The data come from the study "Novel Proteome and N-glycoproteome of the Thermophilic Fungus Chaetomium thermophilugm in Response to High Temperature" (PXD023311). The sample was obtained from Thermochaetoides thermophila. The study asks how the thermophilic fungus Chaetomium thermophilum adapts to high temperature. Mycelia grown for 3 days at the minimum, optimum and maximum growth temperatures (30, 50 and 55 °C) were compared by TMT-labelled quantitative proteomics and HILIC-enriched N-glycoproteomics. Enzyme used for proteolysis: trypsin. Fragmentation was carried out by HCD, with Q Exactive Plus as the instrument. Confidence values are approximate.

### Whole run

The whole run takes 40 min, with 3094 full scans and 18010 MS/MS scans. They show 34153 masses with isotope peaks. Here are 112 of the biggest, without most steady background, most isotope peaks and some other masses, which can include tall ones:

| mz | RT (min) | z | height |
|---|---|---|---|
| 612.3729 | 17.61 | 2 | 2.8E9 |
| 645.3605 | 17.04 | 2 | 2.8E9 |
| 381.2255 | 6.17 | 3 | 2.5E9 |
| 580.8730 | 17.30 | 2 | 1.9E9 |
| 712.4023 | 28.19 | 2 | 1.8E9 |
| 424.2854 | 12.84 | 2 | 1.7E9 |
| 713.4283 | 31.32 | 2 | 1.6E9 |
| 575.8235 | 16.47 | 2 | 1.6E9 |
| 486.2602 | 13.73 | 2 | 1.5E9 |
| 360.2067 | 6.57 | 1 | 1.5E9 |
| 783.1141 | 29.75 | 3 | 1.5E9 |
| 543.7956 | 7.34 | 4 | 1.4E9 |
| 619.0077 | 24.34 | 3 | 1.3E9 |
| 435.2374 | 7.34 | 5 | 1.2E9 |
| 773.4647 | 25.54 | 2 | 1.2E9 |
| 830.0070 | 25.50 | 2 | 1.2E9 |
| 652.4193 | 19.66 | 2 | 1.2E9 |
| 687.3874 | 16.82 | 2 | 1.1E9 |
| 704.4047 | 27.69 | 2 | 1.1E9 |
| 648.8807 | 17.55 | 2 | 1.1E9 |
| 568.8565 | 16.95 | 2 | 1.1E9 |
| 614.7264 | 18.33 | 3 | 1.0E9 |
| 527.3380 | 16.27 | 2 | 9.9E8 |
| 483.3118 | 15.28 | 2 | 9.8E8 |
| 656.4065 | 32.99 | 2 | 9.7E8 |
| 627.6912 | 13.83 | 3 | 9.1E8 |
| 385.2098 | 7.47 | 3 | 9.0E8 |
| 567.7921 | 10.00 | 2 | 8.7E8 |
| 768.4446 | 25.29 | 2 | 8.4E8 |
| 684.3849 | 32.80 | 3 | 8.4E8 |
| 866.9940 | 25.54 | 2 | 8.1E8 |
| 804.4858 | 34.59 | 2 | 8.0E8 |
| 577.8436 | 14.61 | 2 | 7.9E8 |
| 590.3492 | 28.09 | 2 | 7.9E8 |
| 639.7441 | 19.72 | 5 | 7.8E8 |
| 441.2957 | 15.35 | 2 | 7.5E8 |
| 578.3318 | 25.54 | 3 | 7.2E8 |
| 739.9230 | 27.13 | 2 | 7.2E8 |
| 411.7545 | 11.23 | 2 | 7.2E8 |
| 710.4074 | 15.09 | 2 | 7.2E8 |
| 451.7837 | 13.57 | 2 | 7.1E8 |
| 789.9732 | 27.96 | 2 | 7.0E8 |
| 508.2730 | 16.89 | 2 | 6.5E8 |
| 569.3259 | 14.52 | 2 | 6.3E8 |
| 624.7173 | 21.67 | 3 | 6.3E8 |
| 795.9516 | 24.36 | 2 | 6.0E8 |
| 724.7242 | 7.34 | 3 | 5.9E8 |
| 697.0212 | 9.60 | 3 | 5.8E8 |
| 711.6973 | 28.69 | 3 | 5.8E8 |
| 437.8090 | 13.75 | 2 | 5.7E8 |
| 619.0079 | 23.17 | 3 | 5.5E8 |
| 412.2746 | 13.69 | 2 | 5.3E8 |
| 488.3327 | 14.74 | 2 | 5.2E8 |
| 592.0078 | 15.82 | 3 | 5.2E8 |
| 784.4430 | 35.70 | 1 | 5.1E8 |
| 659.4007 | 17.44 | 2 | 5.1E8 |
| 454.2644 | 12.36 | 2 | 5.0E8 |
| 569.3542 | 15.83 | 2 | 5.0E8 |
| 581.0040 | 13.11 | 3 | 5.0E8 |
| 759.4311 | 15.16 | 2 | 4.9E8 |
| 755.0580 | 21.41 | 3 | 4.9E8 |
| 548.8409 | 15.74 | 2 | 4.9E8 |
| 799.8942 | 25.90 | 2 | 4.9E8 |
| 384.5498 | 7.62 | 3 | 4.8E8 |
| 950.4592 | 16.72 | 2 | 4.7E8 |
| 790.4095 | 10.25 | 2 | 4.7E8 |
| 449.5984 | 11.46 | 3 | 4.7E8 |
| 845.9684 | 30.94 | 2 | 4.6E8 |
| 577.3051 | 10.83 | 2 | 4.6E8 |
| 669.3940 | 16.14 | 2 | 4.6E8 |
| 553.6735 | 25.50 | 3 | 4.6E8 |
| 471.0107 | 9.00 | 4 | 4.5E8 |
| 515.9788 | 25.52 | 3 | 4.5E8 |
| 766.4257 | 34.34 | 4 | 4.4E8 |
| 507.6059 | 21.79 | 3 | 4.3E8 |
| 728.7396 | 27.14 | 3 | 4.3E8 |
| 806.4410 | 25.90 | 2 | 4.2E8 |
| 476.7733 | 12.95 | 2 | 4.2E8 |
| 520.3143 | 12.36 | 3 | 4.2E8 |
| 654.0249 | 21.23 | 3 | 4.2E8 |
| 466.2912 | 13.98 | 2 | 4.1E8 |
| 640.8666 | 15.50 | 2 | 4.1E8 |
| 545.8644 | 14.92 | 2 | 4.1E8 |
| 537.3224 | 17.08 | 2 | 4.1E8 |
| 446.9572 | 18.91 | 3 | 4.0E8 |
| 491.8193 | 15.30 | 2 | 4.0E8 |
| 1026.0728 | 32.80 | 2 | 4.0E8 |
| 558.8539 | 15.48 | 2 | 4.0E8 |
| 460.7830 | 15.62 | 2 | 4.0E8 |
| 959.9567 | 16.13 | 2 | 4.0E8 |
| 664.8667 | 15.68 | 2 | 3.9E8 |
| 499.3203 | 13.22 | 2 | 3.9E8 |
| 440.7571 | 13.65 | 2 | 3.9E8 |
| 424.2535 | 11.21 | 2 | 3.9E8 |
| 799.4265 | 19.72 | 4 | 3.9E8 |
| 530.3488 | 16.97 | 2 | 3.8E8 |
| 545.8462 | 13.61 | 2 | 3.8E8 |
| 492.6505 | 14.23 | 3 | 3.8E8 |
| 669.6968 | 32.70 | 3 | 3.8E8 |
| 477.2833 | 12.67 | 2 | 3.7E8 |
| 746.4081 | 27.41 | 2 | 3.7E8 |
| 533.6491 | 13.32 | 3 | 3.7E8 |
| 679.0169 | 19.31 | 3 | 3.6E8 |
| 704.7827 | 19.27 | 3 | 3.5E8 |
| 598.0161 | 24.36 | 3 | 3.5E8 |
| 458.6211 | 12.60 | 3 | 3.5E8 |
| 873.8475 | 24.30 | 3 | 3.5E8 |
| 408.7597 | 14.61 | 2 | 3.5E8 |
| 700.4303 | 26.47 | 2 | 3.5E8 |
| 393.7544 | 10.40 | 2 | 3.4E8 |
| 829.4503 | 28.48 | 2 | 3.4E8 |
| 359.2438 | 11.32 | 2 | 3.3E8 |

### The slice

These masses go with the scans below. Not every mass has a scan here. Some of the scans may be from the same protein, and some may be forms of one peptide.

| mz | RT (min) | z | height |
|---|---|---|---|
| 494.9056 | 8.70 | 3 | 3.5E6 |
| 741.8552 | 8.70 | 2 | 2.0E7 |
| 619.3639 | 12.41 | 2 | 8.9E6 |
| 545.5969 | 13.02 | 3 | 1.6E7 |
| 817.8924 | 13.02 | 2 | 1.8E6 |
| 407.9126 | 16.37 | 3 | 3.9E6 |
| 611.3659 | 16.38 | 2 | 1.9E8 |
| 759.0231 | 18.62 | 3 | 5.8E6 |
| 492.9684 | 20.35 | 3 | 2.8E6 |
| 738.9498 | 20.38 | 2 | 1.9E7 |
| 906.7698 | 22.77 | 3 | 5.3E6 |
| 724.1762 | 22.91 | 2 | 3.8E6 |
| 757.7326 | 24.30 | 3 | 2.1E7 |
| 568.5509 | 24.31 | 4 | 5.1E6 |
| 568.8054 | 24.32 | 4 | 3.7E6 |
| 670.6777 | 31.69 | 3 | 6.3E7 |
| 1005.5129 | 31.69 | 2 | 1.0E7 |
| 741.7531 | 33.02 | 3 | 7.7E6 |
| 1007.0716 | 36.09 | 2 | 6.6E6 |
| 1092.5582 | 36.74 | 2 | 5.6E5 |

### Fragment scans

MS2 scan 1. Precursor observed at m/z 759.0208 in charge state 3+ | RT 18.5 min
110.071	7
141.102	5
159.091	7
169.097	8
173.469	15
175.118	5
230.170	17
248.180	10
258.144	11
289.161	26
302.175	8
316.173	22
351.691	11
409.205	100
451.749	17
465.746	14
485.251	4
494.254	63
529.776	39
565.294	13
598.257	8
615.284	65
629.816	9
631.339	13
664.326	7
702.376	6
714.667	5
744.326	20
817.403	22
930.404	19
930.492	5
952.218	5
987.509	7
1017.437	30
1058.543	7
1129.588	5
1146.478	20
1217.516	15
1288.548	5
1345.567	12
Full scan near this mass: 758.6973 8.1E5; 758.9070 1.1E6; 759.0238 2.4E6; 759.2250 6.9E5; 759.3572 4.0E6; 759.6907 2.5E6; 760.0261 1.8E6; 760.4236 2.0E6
Assignment: (tmt)-TYHADIGAAESWEPNDNR (confident, 99%)
Protein: Methyltransferase-like protein (CTHT_0018290, G0S2S3, Chaetomium thermophilum)
Peak assignments: H immonium (110.071); W immonium (159.091); y1+ (175.118); intact tag (230.170); y2+ (289.161); b3++ (316.173); b4++ (351.691); b5++ (409.205); b6++ (465.746); b7-H2O++ (485.251); b7++ (494.254); b8++ (529.776); b9++ (565.294); y5-NH3+ (598.257); y5+ (615.284); b10++ (629.816); b3+ (631.339); b11-H2O++ (664.326); b4+ (702.376); y6+ (744.326); b5+ (817.403); y7+ (930.404); b6+ (930.492); b7+ (987.509); y8+ (1017.437); b8+ (1058.543); b9+ (1129.588); y9+ (1146.478); y10+ (1217.516); y11+ (1288.548); y12+ (1345.567)

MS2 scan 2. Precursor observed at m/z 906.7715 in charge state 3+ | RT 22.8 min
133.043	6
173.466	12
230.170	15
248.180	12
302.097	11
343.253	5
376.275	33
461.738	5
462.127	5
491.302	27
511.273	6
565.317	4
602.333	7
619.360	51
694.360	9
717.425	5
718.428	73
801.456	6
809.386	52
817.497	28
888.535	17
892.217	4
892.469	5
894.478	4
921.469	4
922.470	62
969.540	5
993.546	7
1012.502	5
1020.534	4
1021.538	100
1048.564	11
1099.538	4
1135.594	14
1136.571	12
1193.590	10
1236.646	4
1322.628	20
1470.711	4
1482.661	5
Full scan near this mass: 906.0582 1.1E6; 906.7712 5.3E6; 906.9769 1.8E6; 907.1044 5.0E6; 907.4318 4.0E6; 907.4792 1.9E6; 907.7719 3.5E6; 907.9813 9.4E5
Assignment: (tmt)-ATYEDLVN(deam)GEC(cam)TSC(cam)AVVQDK(tmt) (confident, 99%)
Protein: DUF1996 domain-containing protein (CTHT_0065220, G0SG66, Chaetomium thermophilum)
Peak assignments: C(cam) immonium (133.043); intact tag (230.170); int N(deam)GE (302.097); y1+ (376.275); int N(deam)GEC(cam) (462.127); y2+ (491.302); b3+ (565.317); y3-NH3+ (602.333); y3+ (619.360); b4+ (694.360); y4+ (718.428); b5+ (809.386); y5+ (817.497); y6+ (888.535); a6+ (894.478); b6+ (922.470); a7+ (993.546); b7+ (1021.538); y7+ (1048.564); y8+ (1135.594); b8+ (1136.571); b9+ (1193.590); y9+ (1236.646); b10+ (1322.628); b11+ (1482.661)

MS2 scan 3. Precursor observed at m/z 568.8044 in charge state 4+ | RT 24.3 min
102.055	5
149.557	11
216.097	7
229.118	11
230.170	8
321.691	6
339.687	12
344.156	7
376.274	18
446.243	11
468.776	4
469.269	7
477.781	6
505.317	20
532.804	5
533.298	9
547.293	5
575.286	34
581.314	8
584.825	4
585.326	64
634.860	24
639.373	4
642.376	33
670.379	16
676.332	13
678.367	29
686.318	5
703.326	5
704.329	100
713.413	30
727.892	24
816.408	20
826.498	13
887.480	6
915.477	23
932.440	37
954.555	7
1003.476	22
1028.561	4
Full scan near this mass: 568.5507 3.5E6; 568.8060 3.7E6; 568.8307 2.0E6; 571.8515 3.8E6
Assignment: (tmt)-SEEELDAVSQQLAHEK(tmt) isolated at M+1 (confident, 99%)
Protein: Uncharacterized protein (CTHT_0043130, G0SAQ6, Chaetomium thermophilum)
Peak assignments: E immonium (102.055); int SQ (216.097); int LD (229.118); intact tag (230.170); y3++ (321.691); int SQQ (344.156); y1+ (376.274); b2+ (446.243); y6-H2O++ (468.776); y6-NH3++ (469.269); y6++ (477.781); y2+ (505.317); y7-H2O++ (532.804); y7-NH3++ (533.298); a3+ (547.293); b3+ (575.286); y8++ (585.326); y9++ (634.860); y3+ (642.376); y10++ (670.379); a4+ (676.332); b4-H2O+ (686.318); b4+ (704.329); y4+ (713.413); y11++ (727.892); y5+ (826.498); b6+ (932.440); y6+ (954.555); b7+ (1003.476)

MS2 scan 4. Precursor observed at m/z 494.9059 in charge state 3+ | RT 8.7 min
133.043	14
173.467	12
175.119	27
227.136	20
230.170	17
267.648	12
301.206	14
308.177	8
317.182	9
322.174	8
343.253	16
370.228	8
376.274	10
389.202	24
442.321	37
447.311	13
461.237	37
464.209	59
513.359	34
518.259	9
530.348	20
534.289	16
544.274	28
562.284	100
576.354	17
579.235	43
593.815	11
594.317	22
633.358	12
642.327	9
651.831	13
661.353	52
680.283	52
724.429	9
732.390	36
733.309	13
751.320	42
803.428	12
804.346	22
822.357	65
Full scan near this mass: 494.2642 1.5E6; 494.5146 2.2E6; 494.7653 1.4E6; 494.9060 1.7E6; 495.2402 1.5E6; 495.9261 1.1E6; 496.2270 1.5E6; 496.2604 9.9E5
Assignment: (tmt)-AC(cam)TVAATDSSDR (confident, 99%)
Protein: Alkaline protease-like protein (CTHT_0040330, G0S9Y5, Chaetomium thermophilum)
Peak assignments: C(cam) immonium (133.043); y1+ (175.119); intact tag (230.170); b1+ (301.206); b2+ (461.237); y4+ (464.209); a3+ (534.289); b3-H2O+ (544.274); b3+ (562.284); y5+ (579.235); a4+ (633.358); b4+ (661.353); y6+ (680.283); b5+ (732.390); y7-H2O+ (733.309); y7+ (751.320); b6+ (803.428); y8-H2O+ (804.346); y8+ (822.357)

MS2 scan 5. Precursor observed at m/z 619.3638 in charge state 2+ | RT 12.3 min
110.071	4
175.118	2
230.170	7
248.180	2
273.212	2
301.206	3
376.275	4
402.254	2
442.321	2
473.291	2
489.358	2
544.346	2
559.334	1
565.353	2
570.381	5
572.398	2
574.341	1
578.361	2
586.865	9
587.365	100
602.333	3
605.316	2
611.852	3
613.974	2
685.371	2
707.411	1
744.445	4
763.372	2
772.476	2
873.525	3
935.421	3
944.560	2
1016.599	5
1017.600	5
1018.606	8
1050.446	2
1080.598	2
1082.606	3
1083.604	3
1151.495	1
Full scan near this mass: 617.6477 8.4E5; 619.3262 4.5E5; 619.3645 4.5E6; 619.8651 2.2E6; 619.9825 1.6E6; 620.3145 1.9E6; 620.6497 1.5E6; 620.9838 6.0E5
Assignment: (tmt)-ATAEM(ox)IK(tmt) (probable, 90%)
Protein: 60S ribosomal protein l7-like protein (CTHT_0071220, G0SFL0, Chaetomium thermophilum)
Peak assignments: intact tag (230.170); a1+ (273.212); b1+ (301.206); y1+ (376.275); b2+ (402.254); b3+ (473.291); y2+ (489.358); y3-CH4SO+ (572.398); a4+ (574.341); p-CH4SO++ (587.365); b4+ (602.333); b5-CH4SO+ (685.371); y5-CH4SO+ (772.476); y6-CH4SO+ (873.525)

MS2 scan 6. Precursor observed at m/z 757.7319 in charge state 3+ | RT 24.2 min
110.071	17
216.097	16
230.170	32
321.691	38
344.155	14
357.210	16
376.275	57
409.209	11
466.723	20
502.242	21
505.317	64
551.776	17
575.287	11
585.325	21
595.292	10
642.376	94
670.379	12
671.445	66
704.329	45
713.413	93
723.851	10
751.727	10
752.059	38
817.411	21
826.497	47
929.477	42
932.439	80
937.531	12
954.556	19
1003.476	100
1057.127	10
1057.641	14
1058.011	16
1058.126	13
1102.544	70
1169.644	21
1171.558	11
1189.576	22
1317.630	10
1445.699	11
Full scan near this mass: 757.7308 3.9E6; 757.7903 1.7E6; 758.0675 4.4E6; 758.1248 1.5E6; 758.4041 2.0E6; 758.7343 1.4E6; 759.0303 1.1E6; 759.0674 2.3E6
Assignment: (tmt)-SEEELDAVSQQLAHEK(tmt) (confident, 99%)
Protein: Uncharacterized protein (CTHT_0043130, G0SAQ6, Chaetomium thermophilum)
Peak assignments: H immonium (110.071); int SQ (216.097); intact tag (230.170); y3++ (321.691); int SQQ (344.155); y4++ (357.210); y1+ (376.275); y2+ (505.317); b3+ (575.287); y8++ (585.325); y3+ (642.376); y10++ (670.379); b4+ (704.329); y4+ (713.413); p-H2O+++ (751.727); p-NH3+++ (752.059); b5+ (817.411); y5+ (826.497); b6+ (932.439); y6-NH3+ (937.531); y6+ (954.556); b7+ (1003.476); b8+ (1102.544); y8+ (1169.644); b9-H2O+ (1171.558); b9+ (1189.576); b10+ (1317.630); b11+ (1445.699)

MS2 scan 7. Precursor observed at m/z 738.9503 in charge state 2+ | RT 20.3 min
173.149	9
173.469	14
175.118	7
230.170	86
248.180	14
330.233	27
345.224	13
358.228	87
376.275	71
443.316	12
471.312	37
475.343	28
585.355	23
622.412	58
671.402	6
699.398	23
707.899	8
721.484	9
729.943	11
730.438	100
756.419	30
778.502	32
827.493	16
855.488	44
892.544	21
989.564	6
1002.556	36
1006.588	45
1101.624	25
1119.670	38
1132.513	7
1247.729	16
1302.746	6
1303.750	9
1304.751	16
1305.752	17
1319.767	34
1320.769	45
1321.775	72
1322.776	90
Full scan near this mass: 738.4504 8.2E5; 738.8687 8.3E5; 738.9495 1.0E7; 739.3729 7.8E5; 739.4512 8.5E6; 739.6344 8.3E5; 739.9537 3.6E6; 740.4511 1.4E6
Assignment: (tmt)-QINNGVFVK(tmt) (confident, 99%)
Protein: 60S ribosomal protein l7-like protein (CTHT_0071220, G0SFL0, Chaetomium thermophilum)
Peak assignments: intact tag (230.170); a1+ (330.233); b1+ (358.228); y1+ (376.275); a2+ (443.316); b2+ (471.312); y2+ (475.343); b3+ (585.355); y3+ (622.412); a4+ (671.402); b4+ (699.398); y4+ (721.484); p-H2O++ (729.943); p-NH3++ (730.438); b5+ (756.419); y5+ (778.502); a6+ (827.493); b6+ (855.488); y6+ (892.544); y7-NH3+ (989.564); b7+ (1002.556); y7+ (1006.588); b8+ (1101.624); y8+ (1119.670)

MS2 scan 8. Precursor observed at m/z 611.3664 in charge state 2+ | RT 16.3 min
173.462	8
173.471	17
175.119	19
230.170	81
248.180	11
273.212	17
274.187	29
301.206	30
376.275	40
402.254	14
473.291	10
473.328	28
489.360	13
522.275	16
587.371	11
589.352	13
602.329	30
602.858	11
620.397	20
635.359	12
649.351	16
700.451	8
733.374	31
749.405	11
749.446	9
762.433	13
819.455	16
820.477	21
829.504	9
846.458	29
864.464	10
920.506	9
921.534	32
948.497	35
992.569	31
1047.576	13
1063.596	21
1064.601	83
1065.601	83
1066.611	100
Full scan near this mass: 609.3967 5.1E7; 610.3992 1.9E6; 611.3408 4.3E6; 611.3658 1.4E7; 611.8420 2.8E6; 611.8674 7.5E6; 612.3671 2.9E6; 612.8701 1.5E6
Compared with scan 5, the neutral mass is about 15.99 Da lighter. The peaks in common include scan 5's b1+, b2+, b3+, b4+, y1+ and y2+.
Assignment: (tmt)-ATAEMIK(tmt) (confident, 99%)
Protein: 60S ribosomal protein l7-like protein (CTHT_0071220, G0SFL0, Chaetomium thermophilum)
Peak assignments: intact tag (230.170); a1+ (273.212); b1+ (301.206); y1+ (376.275); b2+ (402.254); b3+ (473.291); y2+ (489.360); b4+ (602.329); p-NH3++ (602.858); y3+ (620.397); b5+ (733.374); y4+ (749.446); y5+ (820.477); b6+ (846.458); y6+ (921.534)

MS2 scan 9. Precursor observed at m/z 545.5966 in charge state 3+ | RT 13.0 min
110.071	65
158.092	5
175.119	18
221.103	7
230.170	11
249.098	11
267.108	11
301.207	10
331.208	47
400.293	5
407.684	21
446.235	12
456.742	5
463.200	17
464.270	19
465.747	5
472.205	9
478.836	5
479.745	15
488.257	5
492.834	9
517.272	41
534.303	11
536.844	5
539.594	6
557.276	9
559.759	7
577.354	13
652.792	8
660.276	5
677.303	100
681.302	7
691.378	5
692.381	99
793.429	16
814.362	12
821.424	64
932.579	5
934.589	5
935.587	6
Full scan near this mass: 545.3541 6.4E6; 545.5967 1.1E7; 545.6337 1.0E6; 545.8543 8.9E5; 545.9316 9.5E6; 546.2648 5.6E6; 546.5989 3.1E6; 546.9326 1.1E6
Assignment: (tmt)-AYLDEHC(cam)ADGVR (confident, 99%)
Protein: DUF1996 domain-containing protein (CTHT_0065220, G0SG66, Chaetomium thermophilum)
Peak assignments: H immonium (110.071); y1-NH3+ (158.092); y1+ (175.119); intact tag (230.170); int EH-H2O (249.098); int EH (267.108); b1+ (301.207); y3+ (331.208); y7++ (407.684); y4+ (446.235); y8-H2O++ (463.200); b2+ (464.270); y8++ (472.205); b6++ (479.745); y5+ (517.272); p-H2O+++ (539.594); b7++ (559.759); b3+ (577.354); b9++ (652.792); y6-NH3+ (660.276); y6+ (677.303); b10++ (681.302); b4+ (692.381); a5+ (793.429); y7+ (814.362); b5+ (821.424)

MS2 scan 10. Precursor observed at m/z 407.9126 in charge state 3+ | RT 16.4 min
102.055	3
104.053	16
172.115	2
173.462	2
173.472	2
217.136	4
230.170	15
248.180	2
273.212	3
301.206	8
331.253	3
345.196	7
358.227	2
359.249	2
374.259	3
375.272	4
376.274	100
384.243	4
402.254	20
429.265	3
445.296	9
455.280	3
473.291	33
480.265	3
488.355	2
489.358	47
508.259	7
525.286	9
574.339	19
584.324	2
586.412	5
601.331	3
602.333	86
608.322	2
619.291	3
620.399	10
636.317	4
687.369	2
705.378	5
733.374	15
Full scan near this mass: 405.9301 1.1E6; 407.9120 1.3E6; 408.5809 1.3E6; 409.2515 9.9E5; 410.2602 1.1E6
The same neutral mass as scan 8, in a different charge state and at about the same time. Recurring here: scan 8's b1+, b2+, b3+, b4+, b5+, y1+, y2+ and y3+.
Assignment: (tmt)-ATAEMIK(tmt) (confident, 99%)
Protein: 60S ribosomal protein l7-like protein (CTHT_0071220, G0SFL0, Chaetomium thermophilum)
Peak assignments: E immonium (102.055); M immonium (104.053); intact tag (230.170); a1+ (273.212); b1+ (301.206); y1-NH3+ (359.249); a2+ (374.259); y1+ (376.274); b2-H2O+ (384.243); b2+ (402.254); a3+ (445.296); b3-H2O+ (455.280); b3+ (473.291); y2+ (489.358); a4+ (574.339); b4-H2O+ (584.324); b4+ (602.333); y3+ (620.399); a5+ (705.378); b5+ (733.374)

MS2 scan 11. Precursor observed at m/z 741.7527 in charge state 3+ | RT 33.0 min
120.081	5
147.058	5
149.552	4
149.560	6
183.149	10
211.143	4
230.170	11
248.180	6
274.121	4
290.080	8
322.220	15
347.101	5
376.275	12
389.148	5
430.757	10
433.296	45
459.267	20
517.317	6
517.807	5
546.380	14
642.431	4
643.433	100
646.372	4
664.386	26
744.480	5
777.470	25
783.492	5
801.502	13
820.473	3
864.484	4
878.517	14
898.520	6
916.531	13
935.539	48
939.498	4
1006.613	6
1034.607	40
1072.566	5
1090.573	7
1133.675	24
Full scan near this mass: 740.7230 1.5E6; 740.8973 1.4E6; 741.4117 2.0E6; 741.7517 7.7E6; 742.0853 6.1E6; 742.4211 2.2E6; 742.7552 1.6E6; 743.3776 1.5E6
Assignment: (tmt)-TGRSFRVVDDNLQEK(tmt) isolated at M+1 (possible, 40%); alternatively (tmt)-PPPTGDEPVSAAQLSLGK(tmt) isolated at M+1 (unlikely, 20%)
Protein: Methyltransferase-like protein (CTHT_0018290, G0S2S3, Chaetomium thermophilum), if the peptide is right
Peak assignments under the best match: F immonium (120.081); intact tag (230.170); y1+ (376.275); y5++ (430.757); b6-NH3++ (459.267); b7++ (517.317); b6-H2O+ (916.531); y7-H2O+ (1072.566); y7+ (1090.573)

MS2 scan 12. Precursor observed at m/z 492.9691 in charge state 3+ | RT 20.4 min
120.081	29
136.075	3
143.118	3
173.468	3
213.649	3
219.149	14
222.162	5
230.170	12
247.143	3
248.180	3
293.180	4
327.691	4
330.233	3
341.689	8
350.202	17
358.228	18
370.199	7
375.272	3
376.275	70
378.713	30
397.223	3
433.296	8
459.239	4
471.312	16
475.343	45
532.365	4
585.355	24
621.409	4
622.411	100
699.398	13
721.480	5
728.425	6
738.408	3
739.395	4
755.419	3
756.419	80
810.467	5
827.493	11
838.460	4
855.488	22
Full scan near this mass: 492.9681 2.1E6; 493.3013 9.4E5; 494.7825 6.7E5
Same neutral mass as scan 7, in a different charge state and at about the same time. Recurring here: scan 7's b3+, b4+, b5+, b6+, y1+, y2+, y3+ and y4+.
Assignment: (tmt)-QINNGVFVK(tmt) (confident, 99%)
Protein: 60S ribosomal protein l7-like protein (CTHT_0071220, G0SFL0, Chaetomium thermophilum)
Peak assignments: F immonium (120.081); int VF-CO (219.149); intact tag (230.170); int VF (247.143); a1+ (330.233); b1+ (358.228); y1+ (376.275); b2+ (471.312); y2+ (475.343); b3+ (585.355); y3+ (622.411); b4+ (699.398); y4+ (721.480); a5+ (728.425); b5-H2O+ (738.408); b5-NH3+ (739.395); b5+ (756.419); a6+ (827.493); b6-NH3+ (838.460); b6+ (855.488)

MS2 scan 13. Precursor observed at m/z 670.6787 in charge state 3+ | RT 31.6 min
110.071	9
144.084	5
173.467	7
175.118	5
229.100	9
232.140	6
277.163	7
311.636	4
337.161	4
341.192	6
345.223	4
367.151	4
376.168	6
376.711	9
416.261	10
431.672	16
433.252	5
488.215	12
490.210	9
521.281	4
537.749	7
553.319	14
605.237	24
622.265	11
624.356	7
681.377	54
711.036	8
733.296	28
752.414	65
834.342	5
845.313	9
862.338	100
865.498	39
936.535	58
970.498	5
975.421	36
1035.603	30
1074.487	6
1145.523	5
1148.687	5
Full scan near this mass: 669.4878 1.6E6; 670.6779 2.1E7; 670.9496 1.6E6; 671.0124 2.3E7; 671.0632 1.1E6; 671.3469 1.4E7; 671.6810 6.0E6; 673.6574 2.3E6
Assignment: (tmt)-SNEPDGSSAALASM(ox)AK(tmt) (probable, 90%)
Protein: Uncharacterized protein (CTHT_0043130, G0SAQ6, Chaetomium thermophilum)
Peak assignments: y4++ (341.192); y5++ (376.711); y6++ (433.252); y4+ (681.377); y5+ (752.414); y6+ (865.498); y7+ (936.535); b9+ (1074.487); b10+ (1145.523)

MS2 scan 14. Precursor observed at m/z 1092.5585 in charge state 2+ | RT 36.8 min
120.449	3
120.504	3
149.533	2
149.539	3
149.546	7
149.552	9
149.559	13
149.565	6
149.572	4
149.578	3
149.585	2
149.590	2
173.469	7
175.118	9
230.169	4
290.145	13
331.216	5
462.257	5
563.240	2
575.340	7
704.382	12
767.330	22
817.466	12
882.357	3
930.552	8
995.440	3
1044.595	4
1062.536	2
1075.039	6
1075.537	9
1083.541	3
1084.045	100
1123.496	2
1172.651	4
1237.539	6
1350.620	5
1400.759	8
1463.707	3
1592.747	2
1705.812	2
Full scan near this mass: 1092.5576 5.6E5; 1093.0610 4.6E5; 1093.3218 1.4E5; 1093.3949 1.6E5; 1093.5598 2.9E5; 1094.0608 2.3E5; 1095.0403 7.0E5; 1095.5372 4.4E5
Assignment: no confident match

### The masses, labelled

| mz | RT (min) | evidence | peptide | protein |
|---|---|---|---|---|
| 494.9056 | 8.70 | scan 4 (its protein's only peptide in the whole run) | (tmt)-AC(cam)TVAATDSSDR | Alkaline protease-like protein (G0S9Y5) (rests on one peptide) |
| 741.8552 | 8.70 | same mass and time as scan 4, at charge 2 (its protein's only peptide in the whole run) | (tmt)-AC(cam)TVAATDSSDR | Alkaline protease-like protein (G0S9Y5) (rests on one peptide) |
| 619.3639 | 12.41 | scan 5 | (tmt)-ATAEM(ox)IK(tmt) | 60S ribosomal protein l7-like protein (G0SFL0) |
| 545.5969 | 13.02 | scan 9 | (tmt)-AYLDEHC(cam)ADGVR | DUF1996 domain-containing protein (G0SG66) |
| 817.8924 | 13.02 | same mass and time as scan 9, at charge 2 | (tmt)-AYLDEHC(cam)ADGVR | DUF1996 domain-containing protein (G0SG66) |
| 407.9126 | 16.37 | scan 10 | (tmt)-ATAEMIK(tmt) | 60S ribosomal protein l7-like protein (G0SFL0) |
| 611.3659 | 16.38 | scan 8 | (tmt)-ATAEMIK(tmt) | 60S ribosomal protein l7-like protein (G0SFL0) |
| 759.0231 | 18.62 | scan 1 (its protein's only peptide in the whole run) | (tmt)-TYHADIGAAESWEPNDNR | Methyltransferase-like protein (G0S2S3) (rests on one peptide) |
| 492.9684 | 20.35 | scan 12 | (tmt)-QINNGVFVK(tmt) | 60S ribosomal protein l7-like protein (G0SFL0) |
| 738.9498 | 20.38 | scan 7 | (tmt)-QINNGVFVK(tmt) | 60S ribosomal protein l7-like protein (G0SFL0) |
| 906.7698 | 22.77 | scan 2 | (tmt)-ATYEDLVN(deam)GEC(cam)TSC(cam)AVVQDK(tmt) | DUF1996 domain-containing protein (G0SG66) |
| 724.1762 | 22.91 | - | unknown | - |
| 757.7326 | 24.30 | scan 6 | (tmt)-SEEELDAVSQQLAHEK(tmt) | Uncharacterized protein (G0SAQ6) |
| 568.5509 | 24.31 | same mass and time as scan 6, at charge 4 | (tmt)-SEEELDAVSQQLAHEK(tmt) | Uncharacterized protein (G0SAQ6) |
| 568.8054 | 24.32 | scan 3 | (tmt)-SEEELDAVSQQLAHEK(tmt) isolated at M+1 | Uncharacterized protein (G0SAQ6) |
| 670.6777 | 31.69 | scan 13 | (tmt)-SNEPDGSSAALASM(ox)AK(tmt) | Uncharacterized protein (G0SAQ6) |
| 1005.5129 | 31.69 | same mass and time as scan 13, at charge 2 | (tmt)-SNEPDGSSAALASM(ox)AK(tmt) | Uncharacterized protein (G0SAQ6) |
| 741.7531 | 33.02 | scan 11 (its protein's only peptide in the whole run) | (tmt)-TGRSFRVVDDNLQEK(tmt) isolated at M+1 (only a guess) | Methyltransferase-like protein (G0S2S3), if the peptide is right (rests on one peptide) |
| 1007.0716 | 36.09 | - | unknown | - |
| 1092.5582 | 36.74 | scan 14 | unknown | - |

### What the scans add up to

- Scans 2 and 9: 2 peptides of DUF1996 domain-containing protein (CTHT_0065220, G0SG66, Chaetomium thermophilum). These scans cover residues 59-78 and 197-208 of its 705 residues.
- Scans 3, 6 and 13: 2 peptides of Uncharacterized protein (CTHT_0043130, G0SAQ6, Chaetomium thermophilum). These scans cover residues 1033-1048 and 1235-1250 of its 1294 residues.
- Scans 5, 7, 8, 10 and 12: 2 peptides of 60S ribosomal protein l7-like protein (CTHT_0071220, G0SFL0, Chaetomium thermophilum). These scans cover residues 116-124 and 128-134 of its 249 residues.